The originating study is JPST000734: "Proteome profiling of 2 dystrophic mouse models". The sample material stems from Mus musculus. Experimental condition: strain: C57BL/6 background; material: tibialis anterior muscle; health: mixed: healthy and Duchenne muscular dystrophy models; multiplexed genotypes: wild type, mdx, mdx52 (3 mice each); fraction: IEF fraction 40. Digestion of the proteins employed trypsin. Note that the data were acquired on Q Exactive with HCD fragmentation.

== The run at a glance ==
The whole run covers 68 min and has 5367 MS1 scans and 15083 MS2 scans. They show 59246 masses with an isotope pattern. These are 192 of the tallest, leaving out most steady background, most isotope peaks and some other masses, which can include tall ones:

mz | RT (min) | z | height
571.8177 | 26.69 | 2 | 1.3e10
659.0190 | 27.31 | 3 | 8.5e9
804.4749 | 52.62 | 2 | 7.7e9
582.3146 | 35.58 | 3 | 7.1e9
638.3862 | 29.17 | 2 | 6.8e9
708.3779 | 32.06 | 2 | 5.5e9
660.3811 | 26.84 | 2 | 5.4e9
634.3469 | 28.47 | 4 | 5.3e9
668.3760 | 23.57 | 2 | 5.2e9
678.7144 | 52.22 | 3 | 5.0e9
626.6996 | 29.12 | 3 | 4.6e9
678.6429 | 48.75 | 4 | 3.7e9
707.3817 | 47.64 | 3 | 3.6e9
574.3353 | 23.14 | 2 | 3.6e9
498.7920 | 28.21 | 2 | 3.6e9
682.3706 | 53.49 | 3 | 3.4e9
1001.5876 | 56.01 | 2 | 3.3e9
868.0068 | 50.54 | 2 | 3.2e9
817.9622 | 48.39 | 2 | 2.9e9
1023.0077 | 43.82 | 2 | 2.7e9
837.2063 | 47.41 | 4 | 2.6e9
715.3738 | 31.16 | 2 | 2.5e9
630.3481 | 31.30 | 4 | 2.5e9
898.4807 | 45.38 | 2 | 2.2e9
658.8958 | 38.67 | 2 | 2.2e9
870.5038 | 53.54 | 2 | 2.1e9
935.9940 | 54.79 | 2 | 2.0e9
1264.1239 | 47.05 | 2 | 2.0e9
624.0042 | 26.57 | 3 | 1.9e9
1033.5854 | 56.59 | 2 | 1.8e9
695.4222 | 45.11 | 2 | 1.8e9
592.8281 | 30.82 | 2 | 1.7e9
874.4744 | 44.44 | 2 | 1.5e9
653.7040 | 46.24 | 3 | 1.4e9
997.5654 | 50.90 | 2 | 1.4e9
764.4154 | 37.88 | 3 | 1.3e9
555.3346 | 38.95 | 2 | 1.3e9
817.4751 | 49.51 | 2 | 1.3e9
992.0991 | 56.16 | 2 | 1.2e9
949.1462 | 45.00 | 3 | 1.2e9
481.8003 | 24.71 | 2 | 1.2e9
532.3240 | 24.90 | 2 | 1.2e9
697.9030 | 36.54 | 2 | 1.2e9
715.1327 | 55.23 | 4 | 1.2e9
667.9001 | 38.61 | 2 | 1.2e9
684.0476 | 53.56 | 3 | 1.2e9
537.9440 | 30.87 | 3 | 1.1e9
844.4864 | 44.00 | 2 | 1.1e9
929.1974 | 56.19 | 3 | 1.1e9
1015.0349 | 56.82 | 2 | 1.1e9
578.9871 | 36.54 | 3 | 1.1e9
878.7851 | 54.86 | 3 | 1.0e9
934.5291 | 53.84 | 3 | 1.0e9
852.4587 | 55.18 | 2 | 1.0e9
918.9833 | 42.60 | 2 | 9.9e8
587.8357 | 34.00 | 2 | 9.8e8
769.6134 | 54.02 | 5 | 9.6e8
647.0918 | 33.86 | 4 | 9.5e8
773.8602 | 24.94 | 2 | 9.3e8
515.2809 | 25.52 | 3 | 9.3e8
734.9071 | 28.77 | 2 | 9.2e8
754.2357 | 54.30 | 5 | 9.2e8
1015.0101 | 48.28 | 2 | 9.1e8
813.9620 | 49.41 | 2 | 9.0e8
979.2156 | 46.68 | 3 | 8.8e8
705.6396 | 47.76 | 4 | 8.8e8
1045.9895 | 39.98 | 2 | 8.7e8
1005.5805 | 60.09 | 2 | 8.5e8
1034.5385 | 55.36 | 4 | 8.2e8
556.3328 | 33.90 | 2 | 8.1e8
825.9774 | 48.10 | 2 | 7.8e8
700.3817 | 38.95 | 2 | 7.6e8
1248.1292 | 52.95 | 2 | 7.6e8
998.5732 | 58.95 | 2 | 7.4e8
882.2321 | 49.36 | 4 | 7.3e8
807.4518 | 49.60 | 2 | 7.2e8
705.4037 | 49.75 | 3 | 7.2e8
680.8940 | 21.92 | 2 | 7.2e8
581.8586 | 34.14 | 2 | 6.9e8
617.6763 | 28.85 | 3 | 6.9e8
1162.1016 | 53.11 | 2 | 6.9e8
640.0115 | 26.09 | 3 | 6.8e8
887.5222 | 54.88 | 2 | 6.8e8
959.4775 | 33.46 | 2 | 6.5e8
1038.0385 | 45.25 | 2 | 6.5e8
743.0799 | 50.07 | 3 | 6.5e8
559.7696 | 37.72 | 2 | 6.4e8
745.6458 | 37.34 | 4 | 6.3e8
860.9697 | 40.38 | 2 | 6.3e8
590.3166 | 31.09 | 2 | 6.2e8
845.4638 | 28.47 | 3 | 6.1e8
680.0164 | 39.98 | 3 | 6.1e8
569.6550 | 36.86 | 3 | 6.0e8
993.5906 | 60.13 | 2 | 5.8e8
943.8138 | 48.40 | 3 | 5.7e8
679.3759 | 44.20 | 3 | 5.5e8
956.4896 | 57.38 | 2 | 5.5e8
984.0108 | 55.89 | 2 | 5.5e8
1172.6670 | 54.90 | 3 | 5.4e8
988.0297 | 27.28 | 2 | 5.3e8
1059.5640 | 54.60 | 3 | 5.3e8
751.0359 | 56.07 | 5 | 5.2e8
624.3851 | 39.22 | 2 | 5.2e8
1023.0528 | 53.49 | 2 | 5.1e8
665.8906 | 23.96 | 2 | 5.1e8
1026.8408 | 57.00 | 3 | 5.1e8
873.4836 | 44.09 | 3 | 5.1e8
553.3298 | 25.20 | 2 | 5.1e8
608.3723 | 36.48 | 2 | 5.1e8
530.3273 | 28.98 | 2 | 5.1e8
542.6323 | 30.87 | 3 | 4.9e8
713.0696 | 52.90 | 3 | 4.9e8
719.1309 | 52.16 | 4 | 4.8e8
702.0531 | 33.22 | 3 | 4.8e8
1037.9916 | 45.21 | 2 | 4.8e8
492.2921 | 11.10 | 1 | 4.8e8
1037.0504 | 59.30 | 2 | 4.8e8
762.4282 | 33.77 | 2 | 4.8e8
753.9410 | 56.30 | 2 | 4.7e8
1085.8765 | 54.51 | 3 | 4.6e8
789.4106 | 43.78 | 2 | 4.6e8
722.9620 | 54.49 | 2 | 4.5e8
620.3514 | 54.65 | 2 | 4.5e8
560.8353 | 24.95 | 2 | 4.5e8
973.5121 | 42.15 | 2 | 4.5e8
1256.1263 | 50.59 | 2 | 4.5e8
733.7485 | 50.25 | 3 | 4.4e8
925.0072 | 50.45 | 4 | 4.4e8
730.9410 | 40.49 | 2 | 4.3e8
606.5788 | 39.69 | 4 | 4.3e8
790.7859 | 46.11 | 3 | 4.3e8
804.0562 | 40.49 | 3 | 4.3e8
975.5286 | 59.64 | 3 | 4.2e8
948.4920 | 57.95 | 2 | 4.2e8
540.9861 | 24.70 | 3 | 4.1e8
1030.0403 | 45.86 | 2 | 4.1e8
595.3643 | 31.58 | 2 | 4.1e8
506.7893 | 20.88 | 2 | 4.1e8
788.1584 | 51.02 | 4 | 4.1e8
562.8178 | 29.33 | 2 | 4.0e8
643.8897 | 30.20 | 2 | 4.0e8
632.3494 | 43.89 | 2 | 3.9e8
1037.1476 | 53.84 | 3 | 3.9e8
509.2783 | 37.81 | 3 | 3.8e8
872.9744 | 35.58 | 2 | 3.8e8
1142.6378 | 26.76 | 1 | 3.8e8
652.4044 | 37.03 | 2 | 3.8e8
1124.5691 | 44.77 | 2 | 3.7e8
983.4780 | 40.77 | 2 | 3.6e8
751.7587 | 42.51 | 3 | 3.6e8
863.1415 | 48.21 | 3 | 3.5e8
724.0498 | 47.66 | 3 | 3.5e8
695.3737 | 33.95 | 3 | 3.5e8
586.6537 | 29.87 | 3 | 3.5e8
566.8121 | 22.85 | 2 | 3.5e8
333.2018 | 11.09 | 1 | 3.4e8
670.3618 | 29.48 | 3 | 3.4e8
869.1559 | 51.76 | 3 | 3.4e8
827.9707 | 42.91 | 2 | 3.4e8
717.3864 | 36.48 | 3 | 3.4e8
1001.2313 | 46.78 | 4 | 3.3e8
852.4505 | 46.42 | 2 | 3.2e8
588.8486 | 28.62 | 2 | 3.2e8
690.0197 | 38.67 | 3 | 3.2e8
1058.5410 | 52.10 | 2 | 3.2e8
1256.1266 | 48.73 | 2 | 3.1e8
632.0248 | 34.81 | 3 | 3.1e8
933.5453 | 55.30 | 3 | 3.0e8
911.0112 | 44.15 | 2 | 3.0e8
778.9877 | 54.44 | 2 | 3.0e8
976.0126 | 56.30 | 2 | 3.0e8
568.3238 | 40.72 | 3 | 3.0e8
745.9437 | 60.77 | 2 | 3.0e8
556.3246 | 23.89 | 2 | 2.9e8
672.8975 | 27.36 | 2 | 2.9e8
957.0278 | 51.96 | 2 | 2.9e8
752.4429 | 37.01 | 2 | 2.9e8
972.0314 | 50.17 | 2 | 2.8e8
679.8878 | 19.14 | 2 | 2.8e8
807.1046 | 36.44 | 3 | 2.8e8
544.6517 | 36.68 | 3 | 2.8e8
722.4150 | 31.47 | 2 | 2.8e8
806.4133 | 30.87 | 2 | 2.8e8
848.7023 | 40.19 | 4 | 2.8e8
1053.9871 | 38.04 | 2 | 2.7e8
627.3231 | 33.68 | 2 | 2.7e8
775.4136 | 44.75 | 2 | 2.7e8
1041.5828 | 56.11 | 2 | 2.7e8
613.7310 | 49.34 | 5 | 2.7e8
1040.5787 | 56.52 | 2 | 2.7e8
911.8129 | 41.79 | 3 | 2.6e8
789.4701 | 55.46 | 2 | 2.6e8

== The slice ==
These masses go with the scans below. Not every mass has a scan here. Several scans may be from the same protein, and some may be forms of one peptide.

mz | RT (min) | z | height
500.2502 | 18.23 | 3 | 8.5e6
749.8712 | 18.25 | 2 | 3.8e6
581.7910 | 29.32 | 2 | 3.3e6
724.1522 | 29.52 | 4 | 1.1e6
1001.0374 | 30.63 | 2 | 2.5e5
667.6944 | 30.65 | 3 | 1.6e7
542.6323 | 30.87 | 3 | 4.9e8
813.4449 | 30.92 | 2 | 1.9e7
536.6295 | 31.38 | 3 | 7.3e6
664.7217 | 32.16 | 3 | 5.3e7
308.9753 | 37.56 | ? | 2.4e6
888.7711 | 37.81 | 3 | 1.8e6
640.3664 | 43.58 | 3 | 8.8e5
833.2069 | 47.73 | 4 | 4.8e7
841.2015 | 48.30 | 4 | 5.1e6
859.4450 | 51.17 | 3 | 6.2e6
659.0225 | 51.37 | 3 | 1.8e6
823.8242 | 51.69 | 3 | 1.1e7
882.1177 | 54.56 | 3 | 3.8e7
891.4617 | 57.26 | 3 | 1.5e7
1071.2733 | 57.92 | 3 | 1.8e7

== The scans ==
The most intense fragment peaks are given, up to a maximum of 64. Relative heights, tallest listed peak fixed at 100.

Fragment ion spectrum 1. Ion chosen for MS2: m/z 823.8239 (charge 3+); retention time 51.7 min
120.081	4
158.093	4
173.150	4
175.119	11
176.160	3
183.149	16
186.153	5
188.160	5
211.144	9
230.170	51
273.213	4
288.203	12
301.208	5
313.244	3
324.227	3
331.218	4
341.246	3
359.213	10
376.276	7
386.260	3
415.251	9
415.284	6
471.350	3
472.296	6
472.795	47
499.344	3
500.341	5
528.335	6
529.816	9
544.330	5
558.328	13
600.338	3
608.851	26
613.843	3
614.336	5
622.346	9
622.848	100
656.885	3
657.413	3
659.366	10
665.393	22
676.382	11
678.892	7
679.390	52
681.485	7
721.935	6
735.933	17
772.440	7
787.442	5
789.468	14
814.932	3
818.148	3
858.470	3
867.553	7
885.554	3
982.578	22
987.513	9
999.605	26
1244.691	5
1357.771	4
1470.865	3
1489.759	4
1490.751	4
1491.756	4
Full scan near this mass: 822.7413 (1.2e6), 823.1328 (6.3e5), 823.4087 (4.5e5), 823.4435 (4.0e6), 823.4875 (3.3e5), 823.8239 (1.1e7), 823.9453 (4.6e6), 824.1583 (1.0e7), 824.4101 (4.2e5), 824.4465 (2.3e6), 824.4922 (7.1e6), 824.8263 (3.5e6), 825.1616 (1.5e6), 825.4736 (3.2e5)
What each peak is: 676.382: y4; 789.468: y5 +L; 999.605: y7 +PI; 359.213: b1 +[TMT6plex]-E; 472.296: b2 +L; 415.284: b3++ +K[TMT6plex]; 472.795: b4++ +D; 529.816: b5++ +N; 558.328: b6++ +G; 1244.691: b7 +E; 622.848: b7++; 1357.771: b8 +L; 679.390: b8++; 1470.865: b9 +L; 735.933: b9++; 772.440: y5-NH3; 982.578: y7-NH3; 613.843: b7-H2O++; 614.336: b7-NH3++; 331.218: a1; 818.148: parent-NH3+++; 183.149: internal LP-CO; 211.144: internal LP; 324.227: internal LLP; 471.350: internal LK[TMT6plex]; 544.330: internal K[TMT6plex]GE; 657.413: internal LK[TMT6plex]GE; 681.485: internal PILK[TMT6plex]; 867.553: internal PILK[TMT6plex]GE; 230.170: intact tag
Top hit: [TMT6plex]-ELK[TMT6plex]DNGELLPILK[TMT6plex]GEN
Estimated confidence: 99%
Other possibilities: none in contention

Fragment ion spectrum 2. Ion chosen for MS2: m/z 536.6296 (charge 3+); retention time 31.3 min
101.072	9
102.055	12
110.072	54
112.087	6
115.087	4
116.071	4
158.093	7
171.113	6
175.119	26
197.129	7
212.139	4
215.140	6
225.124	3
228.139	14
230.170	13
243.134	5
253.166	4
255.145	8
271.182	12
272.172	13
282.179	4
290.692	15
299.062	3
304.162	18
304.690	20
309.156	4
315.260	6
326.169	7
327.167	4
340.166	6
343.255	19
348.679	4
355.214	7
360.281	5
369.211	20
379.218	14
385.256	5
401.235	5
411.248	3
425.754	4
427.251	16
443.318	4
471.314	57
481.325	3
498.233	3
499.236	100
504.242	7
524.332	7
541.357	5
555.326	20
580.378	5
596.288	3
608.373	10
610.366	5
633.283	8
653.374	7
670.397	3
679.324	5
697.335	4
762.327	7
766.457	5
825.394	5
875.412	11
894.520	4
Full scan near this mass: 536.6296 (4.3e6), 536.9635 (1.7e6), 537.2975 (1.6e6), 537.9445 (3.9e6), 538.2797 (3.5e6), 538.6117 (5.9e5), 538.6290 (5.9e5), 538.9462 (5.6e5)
What each peak is: 175.119: y1 +R; 272.172: y2 +P; 541.357: y4 +LR; 271.182: y4++; 670.397: y5 +E; 555.326: y9++; 499.236: b3 +[TMT6plex]-D[Dehydrated]GD; 596.288: b4 +P; 697.335: b5 +T; 825.394: b6 +Q; 158.093: y1-NH3; 255.145: y2-NH3; 411.248: y3-NH3; 524.332: y4-NH3; 653.374: y5-NH3; 766.457: y6-NH3; 894.520: y7-NH3; 679.324: b5-H2O; 309.156: internal PTQ-H2O; 327.167: internal PTQ; 101.072: Imm-Q; 102.055: Imm-E; 112.087: Imm-R-NH3; 230.170: intact tag
Top hit: [TMT6plex]-D[Dehydrated]GDPTQIELRPR
Estimated confidence: 45%
Other possibilities: [TMT6plex]-DGD[Dehydrated]PTQIELRPR (confidence 45%)

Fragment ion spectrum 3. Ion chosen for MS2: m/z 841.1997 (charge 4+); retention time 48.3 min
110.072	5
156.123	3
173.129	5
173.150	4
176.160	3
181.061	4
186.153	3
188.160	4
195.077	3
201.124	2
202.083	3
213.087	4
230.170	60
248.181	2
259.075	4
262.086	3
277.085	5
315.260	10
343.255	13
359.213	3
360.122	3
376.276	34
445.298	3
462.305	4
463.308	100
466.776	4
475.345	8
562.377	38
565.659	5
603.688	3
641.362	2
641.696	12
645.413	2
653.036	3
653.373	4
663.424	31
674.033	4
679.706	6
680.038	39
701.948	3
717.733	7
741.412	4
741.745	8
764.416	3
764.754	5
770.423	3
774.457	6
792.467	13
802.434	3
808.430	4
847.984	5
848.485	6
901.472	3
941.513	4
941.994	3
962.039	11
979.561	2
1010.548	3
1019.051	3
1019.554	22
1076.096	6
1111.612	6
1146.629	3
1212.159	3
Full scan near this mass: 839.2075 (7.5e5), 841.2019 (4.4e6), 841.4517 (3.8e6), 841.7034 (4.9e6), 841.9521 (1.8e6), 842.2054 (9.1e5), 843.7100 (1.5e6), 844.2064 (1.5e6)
What each peak is: 376.276: y1 +K[TMT6plex]; 463.308: y2 +S; 562.377: y3 +V; 663.424: y4 +T; 792.467: y5 +E; 359.213: b1 +[TMT6plex]-E; 466.776: b4++ +K[TMT6plex]SE; 701.948: b6++ +LK[TMT6plex]; 847.984: b8++ +M[Dioxidation]E; 565.659: b8+++; 962.039: b10++ +ID; 641.696: b10+++; 1019.554: b11++ +D; 680.038: b11+++; 1076.096: b12++ +L; 717.733: b12+++; 1111.612: b13++ +A; 741.412: b13+++; 770.423: b14+++ +S; 1212.159: b15++ +N; 808.430: b15+++; 445.298: y2-H2O; 645.413: y4-H2O; 774.457: y5-H2O; 1010.548: b11-H2O++; 173.129: internal TV-CO; 201.124: internal TV; 202.083: internal SN; 259.075: internal M[Oxidation]E-H2O; 262.086: internal NM[Oxidation]; 277.085: internal M[Oxidation]E; 230.170: intact tag; 741.745: b13+++ isotope; 848.485: b8++ isotope
Top hit: [TMT6plex]-EK[TMT6plex]SELK[TMT6plex]M[Dioxidation]EIDDLASNM[Oxidation]ETVSK[TMT6plex]
Estimated confidence: 85%
Other possibilities: anything else (confidence 15%)

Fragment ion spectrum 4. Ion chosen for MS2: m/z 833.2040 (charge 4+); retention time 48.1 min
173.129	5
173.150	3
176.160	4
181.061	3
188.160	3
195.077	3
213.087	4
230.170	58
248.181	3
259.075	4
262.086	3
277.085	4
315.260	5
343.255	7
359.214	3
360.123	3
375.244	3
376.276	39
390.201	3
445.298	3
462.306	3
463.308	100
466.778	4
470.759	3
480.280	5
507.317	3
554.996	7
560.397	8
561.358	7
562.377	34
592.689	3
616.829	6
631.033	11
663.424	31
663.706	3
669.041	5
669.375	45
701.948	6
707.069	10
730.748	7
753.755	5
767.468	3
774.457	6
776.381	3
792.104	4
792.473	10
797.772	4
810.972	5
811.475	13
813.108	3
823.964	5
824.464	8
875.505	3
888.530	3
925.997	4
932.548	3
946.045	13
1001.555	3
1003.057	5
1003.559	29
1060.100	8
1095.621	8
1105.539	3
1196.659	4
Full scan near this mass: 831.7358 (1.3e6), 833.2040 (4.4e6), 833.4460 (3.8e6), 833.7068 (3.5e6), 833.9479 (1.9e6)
Against scan 3, this peptide measures about 31.98 Da lighter. The peaks in common include scan 3's b1, b4++, b6++, y1, y2, y3, y4 and y5. Moved by the same mass, divided by the ion's charge: that scan's b8+++ to 554.996, b10++ to 946.045, b10+++ to 631.033, b11++ to 1003.559, b11+++ to 669.375.
What each peak is: 376.276: y1 +K[TMT6plex]; 463.308: y2 +S; 562.377: y3 +V; 663.424: y4 +T; 792.473: y5 +E; 359.214: b1 +[TMT6plex]-E; 932.548: b4 +K[TMT6plex]SE; 466.778: b4++; 701.948: b6++ +LK[TMT6plex]; 767.468: b7++ +M; 554.996: b8+++ +E; 888.530: b9++ +I; 592.689: b9+++; 946.045: b10++ +D; 631.033: b10+++; 1003.559: b11++ +D; 669.375: b11+++; 1060.100: b12++ +L; 707.069: b12+++; 1095.621: b13++ +A; 730.748: b13+++; 797.772: b15+++ +SN; 445.298: y2-H2O; 774.457: y5-H2O; 875.505: y6-CH4SO; 259.075: internal M[Oxidation]E-H2O; 262.086: internal NM[Oxidation]; 277.085: internal M[Oxidation]E; 230.170: intact tag
Top hit: [TMT6plex]-EK[TMT6plex]SELK[TMT6plex]MEIDDLASNM[Oxidation]ETVSK[TMT6plex]
Estimated confidence: 90%
Other possibilities: [TMT6plex]-EK[TMT6plex]SELK[TMT6plex]MEIDDM[Oxidation]ASNIETVSK[TMT6plex] (confidence 5%)

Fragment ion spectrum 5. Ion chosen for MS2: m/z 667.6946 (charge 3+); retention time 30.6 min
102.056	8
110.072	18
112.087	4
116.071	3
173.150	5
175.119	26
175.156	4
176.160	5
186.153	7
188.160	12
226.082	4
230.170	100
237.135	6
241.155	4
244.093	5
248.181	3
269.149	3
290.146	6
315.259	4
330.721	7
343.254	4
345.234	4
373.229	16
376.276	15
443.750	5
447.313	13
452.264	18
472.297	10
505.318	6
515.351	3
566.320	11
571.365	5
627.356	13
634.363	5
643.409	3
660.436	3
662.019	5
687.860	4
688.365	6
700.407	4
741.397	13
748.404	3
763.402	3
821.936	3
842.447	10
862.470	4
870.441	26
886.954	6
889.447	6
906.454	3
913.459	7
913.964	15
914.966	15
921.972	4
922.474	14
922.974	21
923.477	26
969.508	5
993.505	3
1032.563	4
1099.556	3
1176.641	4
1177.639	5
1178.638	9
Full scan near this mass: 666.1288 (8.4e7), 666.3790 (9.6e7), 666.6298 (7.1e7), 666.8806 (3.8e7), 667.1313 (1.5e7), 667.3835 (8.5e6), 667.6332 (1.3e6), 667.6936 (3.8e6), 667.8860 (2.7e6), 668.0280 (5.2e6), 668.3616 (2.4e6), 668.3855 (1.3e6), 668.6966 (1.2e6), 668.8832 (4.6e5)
What each peak is: 175.119: y1 +R; 660.436: y3 +QK[TMT6plex]; 330.721: y3++; 452.264: y5++ +NE; 1032.563: y6 +E; 566.320: y7++ +V; 687.860: y9++ +NE; 627.356: b5; 741.397: b6 +N; 870.441: b7 +E; 969.508: b8 +V; 913.964: b13++; 515.351: y2-NH3; 643.409: y3-NH3; 443.750: y5-NH3++; 662.019: parent-NH3+++; 102.056: Imm-E; 112.087: Imm-R-NH3; 230.170: intact tag; 688.365: y9++ isotope
Top hit: VRELENEVENEQK[TMT6plex]R
Estimated confidence: 98%
Other possibilities: none in contention

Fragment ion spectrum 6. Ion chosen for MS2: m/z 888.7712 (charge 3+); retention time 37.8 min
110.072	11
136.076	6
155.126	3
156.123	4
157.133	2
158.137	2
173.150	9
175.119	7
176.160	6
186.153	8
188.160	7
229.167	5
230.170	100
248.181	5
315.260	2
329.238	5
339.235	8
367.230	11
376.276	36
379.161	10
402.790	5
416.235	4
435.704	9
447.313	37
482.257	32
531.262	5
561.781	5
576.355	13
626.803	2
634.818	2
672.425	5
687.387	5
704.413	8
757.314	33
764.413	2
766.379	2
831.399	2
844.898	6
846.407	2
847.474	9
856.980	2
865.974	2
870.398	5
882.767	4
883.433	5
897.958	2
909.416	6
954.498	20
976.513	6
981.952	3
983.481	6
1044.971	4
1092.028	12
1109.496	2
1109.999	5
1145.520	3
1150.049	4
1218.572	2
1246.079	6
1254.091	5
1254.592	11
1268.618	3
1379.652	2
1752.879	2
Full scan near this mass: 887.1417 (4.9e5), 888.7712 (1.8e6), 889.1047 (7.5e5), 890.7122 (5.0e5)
What each peak is: 376.276: y1 +K[TMT6plex]; 447.313: y2 +A; 576.355: y3 +E; 704.413: y4 +Q; 847.474: y5 +E[Methyl]; 976.513: y6 +E; 897.958: y12++; 954.498: y13++ +L; 1092.028: y15++ +C[Carbamidomethyl]D; 367.230: b1 +[TMT6plex]-H; 482.257: b2 +D; 757.314: b4 +C[Carbamidomethyl]D; 379.161: b4++; 870.398: b5 +L; 435.704: b5++; 983.481: b6 +L; 1268.618: b8 +RE; 634.818: b8++; 844.898: b11++ +QYE; 909.416: b12++ +E; 1044.971: b14++ +E[Methyl]Q; 1109.496: b15++ +E; 687.387: y4-NH3; 561.781: b7-NH3++; 1379.652: b9-NH3; 339.235: a1; 882.767: parent-H2O+++; 110.072: Imm-H; 136.076: Imm-Y; 230.170: intact tag; 1109.999: b15++ isotope
Top hit: [TMT6plex]-HDC[Carbamidomethyl]DLLREQYEEE[Methyl]QEAK[TMT6plex]
Estimated confidence: 90%
Other possibilities: none in contention

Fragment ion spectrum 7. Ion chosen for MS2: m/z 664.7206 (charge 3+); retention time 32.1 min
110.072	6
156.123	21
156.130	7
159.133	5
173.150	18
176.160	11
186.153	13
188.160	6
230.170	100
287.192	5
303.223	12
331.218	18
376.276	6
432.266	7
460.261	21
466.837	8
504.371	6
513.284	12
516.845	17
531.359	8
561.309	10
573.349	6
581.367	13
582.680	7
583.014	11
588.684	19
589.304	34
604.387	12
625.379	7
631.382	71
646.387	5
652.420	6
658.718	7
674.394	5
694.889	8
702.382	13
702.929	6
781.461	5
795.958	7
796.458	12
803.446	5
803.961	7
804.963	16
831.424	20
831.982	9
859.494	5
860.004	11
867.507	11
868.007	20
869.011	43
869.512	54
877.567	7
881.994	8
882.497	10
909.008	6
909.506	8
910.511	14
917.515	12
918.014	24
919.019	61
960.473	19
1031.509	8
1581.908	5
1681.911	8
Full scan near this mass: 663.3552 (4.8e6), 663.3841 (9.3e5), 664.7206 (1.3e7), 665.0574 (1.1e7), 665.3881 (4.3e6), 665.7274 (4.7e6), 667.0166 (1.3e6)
What each peak is: 376.276: y1 +K[TMT6plex]; 604.387: y2 +K[Succinyl]; 516.845: y4++ +AK[TMT6plex]; 581.367: y5++ +E; 331.218: b1 +[TMT6plex]-T; 460.261: b2 +E; 589.304: b3 +E; 702.382: b4 +L; 831.424: b5 +E; 960.473: b6 +E; 1031.509: b7 +A; 694.889: b8++ +K[TMT6plex]; 303.223: a1; 432.266: a2; 561.309: a3; 674.394: a4; 658.718: parent-H2O+++; 230.170: intact tag
Top hit: [TMT6plex]-TEELEEAK[TMT6plex]K[Succinyl]K[TMT6plex]
Estimated confidence: 90%
Other possibilities: none in contention

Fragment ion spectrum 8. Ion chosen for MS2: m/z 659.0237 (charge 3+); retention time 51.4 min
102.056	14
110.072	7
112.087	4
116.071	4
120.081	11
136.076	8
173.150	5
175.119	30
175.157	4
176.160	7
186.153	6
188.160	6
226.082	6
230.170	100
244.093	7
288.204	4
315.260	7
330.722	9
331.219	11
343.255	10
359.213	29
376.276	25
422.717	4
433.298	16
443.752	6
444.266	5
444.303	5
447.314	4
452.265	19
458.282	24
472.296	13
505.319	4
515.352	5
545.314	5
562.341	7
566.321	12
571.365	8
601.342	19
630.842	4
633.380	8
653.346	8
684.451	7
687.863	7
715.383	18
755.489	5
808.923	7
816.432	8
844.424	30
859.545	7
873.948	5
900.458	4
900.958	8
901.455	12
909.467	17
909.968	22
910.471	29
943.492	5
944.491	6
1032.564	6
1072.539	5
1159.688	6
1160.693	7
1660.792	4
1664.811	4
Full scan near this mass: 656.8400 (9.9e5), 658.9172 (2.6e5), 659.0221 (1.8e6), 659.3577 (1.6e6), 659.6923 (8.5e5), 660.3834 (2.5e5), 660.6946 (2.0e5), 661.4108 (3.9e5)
Compared with scan 5, this peptide measures about 26.01 Da lighter. Shared peaks include that scan's y1, y3++, y5++, y6, y7++ and y9++. Moved by the same mass: that scan's b5 to 601.342 (b3 here), b6 to 715.383 (b4 here), b7 to 844.424 (b5 here), b8 to 943.492 (b6 here).
What each peak is: 175.119: y1 +R; 330.722: y3++ +QK[TMT6plex]; 452.265: y5++ +NE; 1032.564: y6 +E; 566.321: y7++ +V; 630.842: y8++ +E; 687.863: y9++ +N; 808.923: y11++ +LE; 359.213: b1 +[TMT6plex]-E; 472.296: b2 +L; 601.342: b3 +E; 715.383: b4 +N; 844.424: b5 +E; 943.492: b6 +V; 1072.539: b7 +E; 515.352: y2-NH3; 443.752: y5-NH3++; 331.219: a1; 444.303: a2; 816.432: a5; 653.346: parent-NH3+++; 102.056: Imm-E; 112.087: Imm-R-NH3; 230.170: intact tag; 944.491: b6 isotope
Top hit: [TMT6plex]-ELENEVENEQK[TMT6plex]R
Estimated confidence: 99%
Other possibilities: none in contention

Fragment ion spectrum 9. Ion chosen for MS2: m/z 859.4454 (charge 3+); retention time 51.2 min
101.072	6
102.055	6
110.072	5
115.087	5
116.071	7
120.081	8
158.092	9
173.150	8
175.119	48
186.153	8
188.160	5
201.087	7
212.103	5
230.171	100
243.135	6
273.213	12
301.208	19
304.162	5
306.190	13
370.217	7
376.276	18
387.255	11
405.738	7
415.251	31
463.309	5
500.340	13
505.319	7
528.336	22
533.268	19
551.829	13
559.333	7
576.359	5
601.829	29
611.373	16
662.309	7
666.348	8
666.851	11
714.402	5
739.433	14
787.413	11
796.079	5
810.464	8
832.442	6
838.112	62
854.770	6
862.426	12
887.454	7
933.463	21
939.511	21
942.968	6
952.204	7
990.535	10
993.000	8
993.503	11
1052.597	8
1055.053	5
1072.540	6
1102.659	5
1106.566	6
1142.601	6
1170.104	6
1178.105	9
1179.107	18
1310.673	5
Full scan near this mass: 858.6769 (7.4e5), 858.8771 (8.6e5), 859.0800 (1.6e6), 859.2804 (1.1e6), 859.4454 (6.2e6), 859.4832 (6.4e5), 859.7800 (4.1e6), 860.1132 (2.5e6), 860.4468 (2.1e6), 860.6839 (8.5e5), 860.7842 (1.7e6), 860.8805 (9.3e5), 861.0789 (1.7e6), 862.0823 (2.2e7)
What each peak is: 175.119: y1 +R; 304.162: y2 +E; 533.268: y4 +QT; 662.309: y5 +E; 862.426: y7 +SL; 933.463: y8 +A; 601.829: y10++ +LR; 666.348: y11++ +E; 787.413: y13++ +IE; 887.454: y15++ +AE; 301.208: b1 +[TMT6plex]-A; 415.251: b2 +N; 528.336: b3 +L; 158.092: y1-NH3; 1072.540: y9-NH3; 942.968: y16-NH3++; 611.373: b4-CH4SO; 739.433: b5-CH4SO; 810.464: b6-CH4SO; 939.511: b7-CH4SO; 1052.597: b8-CH4SO; 1310.673: b10-CH4SO; 273.213: a1; 387.255: a2; 500.340: a3; 838.112: parent-CH4SO+++; 101.072: Imm-Q; 102.055: Imm-E; 230.171: intact tag; 666.851: y11++ isotope
Top hit: [TMT6plex]-ANLM[Oxidation]QAEIEELRASLEQTER
Estimated confidence: 99%
Other possibilities: none in contention

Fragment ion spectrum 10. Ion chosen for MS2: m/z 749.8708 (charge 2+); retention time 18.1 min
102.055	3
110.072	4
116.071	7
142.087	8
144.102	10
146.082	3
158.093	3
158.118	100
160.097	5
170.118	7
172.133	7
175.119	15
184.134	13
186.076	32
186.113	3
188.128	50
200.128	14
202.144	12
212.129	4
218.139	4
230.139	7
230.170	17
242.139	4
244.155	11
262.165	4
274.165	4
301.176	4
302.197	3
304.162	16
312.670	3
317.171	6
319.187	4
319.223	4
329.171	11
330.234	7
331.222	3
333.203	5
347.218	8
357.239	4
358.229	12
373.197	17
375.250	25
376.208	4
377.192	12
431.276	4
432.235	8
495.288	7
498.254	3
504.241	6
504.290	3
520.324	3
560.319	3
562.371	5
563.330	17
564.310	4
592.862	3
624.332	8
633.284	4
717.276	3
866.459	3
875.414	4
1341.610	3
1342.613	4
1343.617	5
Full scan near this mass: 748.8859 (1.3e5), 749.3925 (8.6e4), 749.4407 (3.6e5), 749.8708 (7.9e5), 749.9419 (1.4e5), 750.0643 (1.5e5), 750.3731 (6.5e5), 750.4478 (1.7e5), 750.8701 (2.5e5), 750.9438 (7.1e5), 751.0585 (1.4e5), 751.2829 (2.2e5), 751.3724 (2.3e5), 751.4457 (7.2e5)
What each peak is: 175.119: y1 +R; 304.162: y2 +E; 504.241: y4 +AE; 633.284: y5 +E; 875.414: y7 +LE; 358.229: b1 +[TMT6plex]-Q; 495.288: b2 +H; 624.332: b3 +E; 866.459: b5 +LE; 498.254: b6++ +E; 158.093: y1-NH3; 330.234: a1; 102.055: Imm-E; 110.072: Imm-H; 230.170: intact tag
Top hit: [TMT6plex]-QHELEEAEER
Estimated confidence: 99%
Other possibilities: none in contention

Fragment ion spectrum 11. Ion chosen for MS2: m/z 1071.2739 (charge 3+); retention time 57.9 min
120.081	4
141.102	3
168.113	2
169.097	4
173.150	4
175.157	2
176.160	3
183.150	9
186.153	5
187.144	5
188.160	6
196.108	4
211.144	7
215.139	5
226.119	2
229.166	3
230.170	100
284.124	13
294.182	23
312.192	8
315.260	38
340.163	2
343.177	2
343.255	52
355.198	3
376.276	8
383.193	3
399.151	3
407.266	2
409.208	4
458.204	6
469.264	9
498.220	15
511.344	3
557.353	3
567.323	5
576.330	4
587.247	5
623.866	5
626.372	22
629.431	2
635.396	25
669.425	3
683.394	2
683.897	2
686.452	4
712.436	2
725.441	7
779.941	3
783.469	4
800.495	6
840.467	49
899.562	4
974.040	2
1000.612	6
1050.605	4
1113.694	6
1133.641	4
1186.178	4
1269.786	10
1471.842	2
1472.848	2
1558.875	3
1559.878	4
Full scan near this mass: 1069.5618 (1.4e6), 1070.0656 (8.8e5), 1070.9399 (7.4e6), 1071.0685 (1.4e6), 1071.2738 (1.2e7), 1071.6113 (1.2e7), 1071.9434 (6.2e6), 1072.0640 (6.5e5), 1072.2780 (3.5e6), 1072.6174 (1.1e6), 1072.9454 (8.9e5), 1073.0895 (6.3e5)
What each peak is: 376.276: y1 +K[TMT6plex]; 629.431: y3 +PR; 686.452: y4 +G; 800.495: y5 +N; 899.562: y6 +V; 1000.612: y7 +T; 1113.694: y8 +L; 557.353: y8++; 1269.786: y10 +GV; 635.396: y10++; 1471.842: y12 +SD; 1558.875: y13 +S; 779.941: y13++; 974.040: y17++; 1186.178: y21++; 343.255: b1 +[TMT6plex]-I; 511.344: b3 +PA; 626.372: b4 +D; 725.441: b5 +V; 840.467: b6 +D; 1050.605: b8 +PL; 669.425: y4-NH3; 783.469: y5-NH3; 1133.641: b9-H2O; 315.260: a1; 141.102: internal PA-CO; 169.097: internal PA; 183.150: internal PL-CO; 187.144: internal LT-CO; 211.144: internal PL; 215.139: internal LT; 284.124: internal PAD; 294.182: internal PLT-H2O; 312.192: internal PLT; 383.193: internal PADV; 498.220: internal PADVD; 230.170: intact tag; 1472.848: y12 isotope; 1559.878: y13 isotope
Top hit: [TMT6plex]-IPADVDPLTITSSLSSDGVLTVNGPRK[TMT6plex] picked at isotope +1
Estimated confidence: 99%
Other possibilities: none in contention

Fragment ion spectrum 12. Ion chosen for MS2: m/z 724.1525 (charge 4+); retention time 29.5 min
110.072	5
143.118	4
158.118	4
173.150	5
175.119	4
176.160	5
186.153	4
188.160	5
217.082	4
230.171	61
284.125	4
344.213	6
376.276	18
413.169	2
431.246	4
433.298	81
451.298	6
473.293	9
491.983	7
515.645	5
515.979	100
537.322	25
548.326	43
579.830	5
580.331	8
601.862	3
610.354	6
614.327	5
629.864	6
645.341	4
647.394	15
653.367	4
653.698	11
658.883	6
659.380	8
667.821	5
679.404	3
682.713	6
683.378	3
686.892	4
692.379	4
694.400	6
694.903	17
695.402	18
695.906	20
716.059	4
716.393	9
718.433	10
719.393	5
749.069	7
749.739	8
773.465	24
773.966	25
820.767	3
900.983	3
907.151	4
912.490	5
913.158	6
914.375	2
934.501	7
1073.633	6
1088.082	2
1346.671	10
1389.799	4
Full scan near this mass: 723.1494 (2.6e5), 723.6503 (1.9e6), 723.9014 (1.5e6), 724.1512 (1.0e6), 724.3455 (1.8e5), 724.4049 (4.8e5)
What each peak is: 376.276: y1 +K[TMT6plex]; 433.298: y2 +G; 548.326: y3 +D; 647.394: y4 +V; 718.433: y5 +A; 934.501: y7 +SE; 1346.671: y11; 344.213: b1 +[TMT6plex]-N; 431.246: b2 +S; 451.298: b4++ +LK[TMT6plex]; 1073.633: b6 +GD; 537.322: b6++; 773.465: b8++ +K[TMT6plex]D; 515.979: b8+++; 610.354: b11+++ +PGE; 653.367: b12+++ +E; 749.069: b15+++ +SEA; 719.393: parent-NH3++++; 217.082: internal ES; 284.125: internal PGE; 413.169: internal PGEE; 473.293: internal DK[TMT6plex]; 645.341: internal GDK[TMT6plex]D; 230.171: intact tag; 653.698: b12+++ isotope; 773.966: b8++ isotope
Top hit: [TMT6plex]-NSLK[TMT6plex]GDK[TMT6plex]DPGEESEAVDGK[TMT6plex] picked at isotope +2
Estimated confidence: 99%
Other possibilities: none in contention

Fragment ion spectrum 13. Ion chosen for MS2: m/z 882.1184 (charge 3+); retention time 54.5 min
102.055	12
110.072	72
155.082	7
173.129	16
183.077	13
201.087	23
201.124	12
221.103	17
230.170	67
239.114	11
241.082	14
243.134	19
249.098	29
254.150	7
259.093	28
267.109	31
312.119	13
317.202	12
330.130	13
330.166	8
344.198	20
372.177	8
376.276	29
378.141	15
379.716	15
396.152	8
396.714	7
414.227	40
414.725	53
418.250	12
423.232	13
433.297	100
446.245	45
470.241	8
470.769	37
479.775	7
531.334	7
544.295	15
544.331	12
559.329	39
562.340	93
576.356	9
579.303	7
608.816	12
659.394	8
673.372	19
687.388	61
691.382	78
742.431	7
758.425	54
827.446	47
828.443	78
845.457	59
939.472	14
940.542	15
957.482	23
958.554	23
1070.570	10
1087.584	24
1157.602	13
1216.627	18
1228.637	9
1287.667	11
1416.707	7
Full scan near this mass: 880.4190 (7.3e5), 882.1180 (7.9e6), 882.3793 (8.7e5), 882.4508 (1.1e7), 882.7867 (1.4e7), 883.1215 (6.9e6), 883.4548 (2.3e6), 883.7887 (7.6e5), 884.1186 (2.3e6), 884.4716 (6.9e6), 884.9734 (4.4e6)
What each peak is: 376.276: y1 +K[TMT6plex]; 433.297: y2 +G; 562.340: y3 +E; 691.382: y4 +E; 828.443: y5 +H; 414.725: y5++; 957.482: y6 +E; 1070.570: y7 +L; 1157.602: y8 +S; 579.303: y8++; 1228.637: y9 +A; 317.202: b1 +[TMT6plex]-S; 446.245: b2 +E; 559.329: b3 +L; 687.388: b4 +Q; 758.425: b5 +A; 845.457: b6 +S; 1087.584: b8 +LE; 1216.627: b9 +E; 1287.667: b10 +A; 1416.707: b11 +E; 544.331: y3-H2O; 673.372: y4-H2O; 939.472: y6-H2O; 470.241: y6-H2O++; 827.446: b6-H2O; 418.250: a2; 531.334: a3; 659.394: a4; 173.129: internal SL-CO; 183.077: internal EA-H2O; 201.087: internal EA; 201.124: internal SL; 239.114: internal EH-CO; 241.082: internal EE-H2O; 243.134: internal EL; 249.098: internal EH-H2O; 259.093: internal EE; 267.109: internal EH; 312.119: internal EEA-H2O; 330.130: internal EEA; 330.166: internal SLE; 372.177: internal LEE; 378.141: internal EHE-H2O; 396.152: internal EHE; 102.055: Imm-E; 110.072: Imm-H; 230.170: intact tag
Top hit: [TMT6plex]-SELQASLEEAEASLEHEEGK[TMT6plex]
Estimated confidence: 99%
Other possibilities: none in contention

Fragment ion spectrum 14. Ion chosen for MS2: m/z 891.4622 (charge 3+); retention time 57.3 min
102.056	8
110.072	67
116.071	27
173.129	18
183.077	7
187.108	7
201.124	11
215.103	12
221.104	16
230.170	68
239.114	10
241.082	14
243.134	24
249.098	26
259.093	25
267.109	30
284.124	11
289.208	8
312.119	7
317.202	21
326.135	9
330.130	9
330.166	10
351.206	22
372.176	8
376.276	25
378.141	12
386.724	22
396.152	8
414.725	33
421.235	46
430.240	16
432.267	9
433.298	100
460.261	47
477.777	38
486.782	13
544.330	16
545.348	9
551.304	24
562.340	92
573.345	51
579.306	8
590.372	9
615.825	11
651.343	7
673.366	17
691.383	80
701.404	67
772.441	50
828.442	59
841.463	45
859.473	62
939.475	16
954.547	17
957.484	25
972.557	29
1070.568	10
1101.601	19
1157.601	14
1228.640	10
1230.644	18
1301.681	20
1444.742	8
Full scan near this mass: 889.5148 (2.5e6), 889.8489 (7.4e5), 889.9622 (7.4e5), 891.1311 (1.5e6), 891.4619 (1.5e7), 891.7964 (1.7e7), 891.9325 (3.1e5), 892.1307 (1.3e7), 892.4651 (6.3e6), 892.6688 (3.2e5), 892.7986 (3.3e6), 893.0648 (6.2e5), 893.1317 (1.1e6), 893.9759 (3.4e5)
Against scan 13, this peptide measures about 28.03 Da heavier. Shared peaks include that scan's y4, y5, y5++, y6, y7, y8, y8++ and y9. Shifted by that mass: that scan's b11 to 1444.742.
What each peak is: 376.276: y1 +K[TMT6plex]; 433.298: y2 +G; 562.340: y3 +E; 691.383: y4 +E; 828.442: y5 +H; 414.725: y5++; 957.484: y6 +E; 1070.568: y7 +L; 1157.601: y8 +S; 579.306: y8++; 1228.640: y9 +A; 317.202: b1 +[TMT6plex]-S; 460.261: b2 +E[Methyl]; 573.345: b3 +L; 701.404: b4 +Q; 772.441: b5 +A; 859.473: b6 +S; 972.557: b7 +L; 1101.601: b8 +E; 1230.644: b9 +E; 1301.681: b10 +A; 1444.742: b11 +E[Methyl]; 544.330: y3-H2O; 673.366: y4-H2O; 939.475: y6-H2O; 841.463: b6-H2O; 954.547: b7-H2O; 289.208: a1; 432.267: a2; 545.348: a3; 173.129: internal SL-CO; 187.108: internal AE[Methyl]-CO; 201.124: internal SL; 215.103: internal AE[Methyl]; 239.114: internal EH-CO; 241.082: internal EE-H2O; 243.134: internal LE; 249.098: internal EH-H2O; 259.093: internal EE; 267.109: internal EH; 312.119: internal EEA-H2O; 330.130: internal EEA; 330.166: internal SLE; 372.176: internal LEE; 378.141: internal EHE-H2O; 396.152: internal EHE; 102.056: Imm-E; 110.072: Imm-H; 230.170: intact tag
Top hit: [TMT6plex]-SE[Methyl]LQASLEEAE[Methyl]ASLEHEEGK[TMT6plex]
Estimated confidence: 90%
Other possibilities: none in contention

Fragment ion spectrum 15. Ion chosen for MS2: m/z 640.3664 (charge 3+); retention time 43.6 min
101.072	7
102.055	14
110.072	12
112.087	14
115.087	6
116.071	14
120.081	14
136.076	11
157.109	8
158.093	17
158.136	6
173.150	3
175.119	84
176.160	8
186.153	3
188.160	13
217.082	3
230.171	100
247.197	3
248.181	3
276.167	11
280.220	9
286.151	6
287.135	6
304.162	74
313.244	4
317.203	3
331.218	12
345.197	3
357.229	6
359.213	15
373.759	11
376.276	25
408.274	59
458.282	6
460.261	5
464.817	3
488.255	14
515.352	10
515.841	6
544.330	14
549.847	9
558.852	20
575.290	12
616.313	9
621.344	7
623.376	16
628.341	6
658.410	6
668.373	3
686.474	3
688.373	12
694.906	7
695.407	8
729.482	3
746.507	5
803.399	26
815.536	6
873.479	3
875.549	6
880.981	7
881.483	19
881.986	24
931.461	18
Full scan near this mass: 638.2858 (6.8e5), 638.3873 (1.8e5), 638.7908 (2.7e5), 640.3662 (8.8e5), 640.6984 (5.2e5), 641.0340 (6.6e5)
What each peak is: 175.119: y1 +R; 746.507: y4 +TLK[TMT6plex]; 373.759: y4++; 875.549: y5 +E; 558.852: y7++ +QL; 359.213: b1 +[TMT6plex]-E; 488.255: b2 +E; 575.290: b3 +S; 688.373: b4 +L; 803.399: b5 +D; 931.461: b6 +Q; 157.109: y1-H2O; 158.093: y1-NH3; 515.352: y2-NH3; 729.482: y4-NH3; 549.847: y7-H2O++; 331.218: a1; 460.261: a2; 101.072: Imm-Q; 102.055: Imm-E; 112.087: Imm-R-NH3; 230.171: intact tag
Top hit: [TMT6plex]-EESLDQLETLK[TMT6plex]R
Estimated confidence: 99%
Other possibilities: none in contention

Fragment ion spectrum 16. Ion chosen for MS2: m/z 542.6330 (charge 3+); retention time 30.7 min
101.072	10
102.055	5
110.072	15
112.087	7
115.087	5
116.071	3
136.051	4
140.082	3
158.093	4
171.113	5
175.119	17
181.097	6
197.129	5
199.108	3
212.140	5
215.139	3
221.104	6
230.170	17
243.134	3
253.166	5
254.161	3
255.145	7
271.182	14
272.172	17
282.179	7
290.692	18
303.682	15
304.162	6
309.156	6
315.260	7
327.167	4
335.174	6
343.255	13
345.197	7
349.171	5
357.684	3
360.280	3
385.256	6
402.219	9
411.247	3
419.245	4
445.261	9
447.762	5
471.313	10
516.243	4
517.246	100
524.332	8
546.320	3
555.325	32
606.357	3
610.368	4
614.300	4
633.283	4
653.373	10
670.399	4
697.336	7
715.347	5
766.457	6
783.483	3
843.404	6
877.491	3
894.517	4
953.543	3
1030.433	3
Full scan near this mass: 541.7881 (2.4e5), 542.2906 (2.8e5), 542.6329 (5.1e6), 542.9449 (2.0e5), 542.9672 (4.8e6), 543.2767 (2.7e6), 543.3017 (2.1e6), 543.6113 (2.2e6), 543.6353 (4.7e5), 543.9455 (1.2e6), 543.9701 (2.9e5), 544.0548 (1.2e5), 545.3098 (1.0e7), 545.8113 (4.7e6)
What each peak is: 175.119: y1 +R; 272.172: y2 +P; 271.182: y4++ +LR; 670.399: y5 +E; 783.483: y6 +I; 555.325: y9++ +PTQ; 345.197: b1 +[TMT6plex]-D; 402.219: b2 +G; 517.246: b3 +D; 614.300: b4 +P; 715.347: b5 +T; 843.404: b6 +Q; 158.093: y1-NH3; 254.161: y2-H2O; 255.145: y2-NH3; 411.247: y3-NH3; 524.332: y4-NH3; 653.373: y5-NH3; 766.457: y6-NH3; 894.517: y7-NH3; 447.762: y7-NH3++; 546.320: y9-H2O++; 697.336: b5-H2O; 171.113: internal PT-CO; 181.097: internal PT-H2O; 199.108: internal PT; 215.139: internal IE-CO; 243.134: internal IE; 309.156: internal PTQ-H2O; 327.167: internal PTQ; 101.072: Imm-Q; 102.055: Imm-E; 112.087: Imm-R-NH3; 230.170: intact tag
Top hit: [TMT6plex]-DGDPTQIELRPR
Estimated confidence: 99%
Other possibilities: none in contention

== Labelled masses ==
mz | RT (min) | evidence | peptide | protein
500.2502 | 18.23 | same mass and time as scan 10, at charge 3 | [TMT6plex]-QHELEEAEER | Myh4 (or a close relative)
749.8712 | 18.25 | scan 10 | [TMT6plex]-QHELEEAEER | Myh4 (or a close relative)
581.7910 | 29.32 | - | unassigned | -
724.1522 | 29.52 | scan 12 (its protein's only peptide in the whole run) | [TMT6plex]-NSLK[TMT6plex]GDK[TMT6plex]DPGEESEAVDGK[TMT6plex] picked at isotope +2 | Hectd4 (rests on one peptide)
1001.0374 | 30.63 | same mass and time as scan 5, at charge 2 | VRELENEVENEQK[TMT6plex]R | Myh4
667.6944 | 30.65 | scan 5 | VRELENEVENEQK[TMT6plex]R | Myh4
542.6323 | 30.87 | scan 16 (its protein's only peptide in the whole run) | [TMT6plex]-DGDPTQIELRPR | Cacna1s (rests on one peptide)
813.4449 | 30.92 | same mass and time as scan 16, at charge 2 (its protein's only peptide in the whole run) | [TMT6plex]-DGDPTQIELRPR | Cacna1s (rests on one peptide)
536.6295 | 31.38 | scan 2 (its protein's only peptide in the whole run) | [TMT6plex]-D[Dehydrated]GDPTQIELRPR (site uncertain) | Cacna1s (rests on one peptide)
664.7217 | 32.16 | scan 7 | [TMT6plex]-TEELEEAK[TMT6plex]K[Succinyl]K[TMT6plex] | Myh4 (or a close relative)
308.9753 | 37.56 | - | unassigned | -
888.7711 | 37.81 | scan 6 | [TMT6plex]-HDC[Carbamidomethyl]DLLREQYEEE[Methyl]QEAK[TMT6plex] | Myh4 (or a close relative)
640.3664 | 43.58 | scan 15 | [TMT6plex]-EESLDQLETLK[TMT6plex]R | Myh4 (or a close relative)
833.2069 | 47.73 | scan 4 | [TMT6plex]-EK[TMT6plex]SELK[TMT6plex]MEIDDLASNM[Oxidation]ETVSK[TMT6plex] | Myh4
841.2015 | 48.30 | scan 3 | [TMT6plex]-EK[TMT6plex]SELK[TMT6plex]M[Dioxidation]EIDDLASNM[Oxidation]ETVSK[TMT6plex] | Myh4
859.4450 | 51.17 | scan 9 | [TMT6plex]-ANLM[Oxidation]QAEIEELRASLEQTER | Myh4
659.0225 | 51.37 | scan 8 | [TMT6plex]-ELENEVENEQK[TMT6plex]R | Myh4
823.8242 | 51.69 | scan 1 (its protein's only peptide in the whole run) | [TMT6plex]-ELK[TMT6plex]DNGELLPILK[TMT6plex]GEN | Glrx3 (rests on one peptide)
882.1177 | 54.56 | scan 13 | [TMT6plex]-SELQASLEEAEASLEHEEGK[TMT6plex] | Myh4
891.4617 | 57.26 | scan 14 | [TMT6plex]-SE[Methyl]LQASLEEAE[Methyl]ASLEHEEGK[TMT6plex] | Myh4
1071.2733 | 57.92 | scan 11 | [TMT6plex]-IPADVDPLTITSSLSSDGVLTVNGPRK[TMT6plex] picked at isotope +1 | Cryab

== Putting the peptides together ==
- Scans 3, 4, 5, 6, 7, 8, 9, 10, 13, 14 and 15: 9 peptides of Myosin-4 (Myh4, Q5SX39). These scans cover residues 1224-1244, 1342-1358, 1387-1396, 1493-1504, 1542-1561, 1682-1701, 1823-1836 and 1904-1913 of its 1939 residues. 4 of the peptides could also come from a close relative.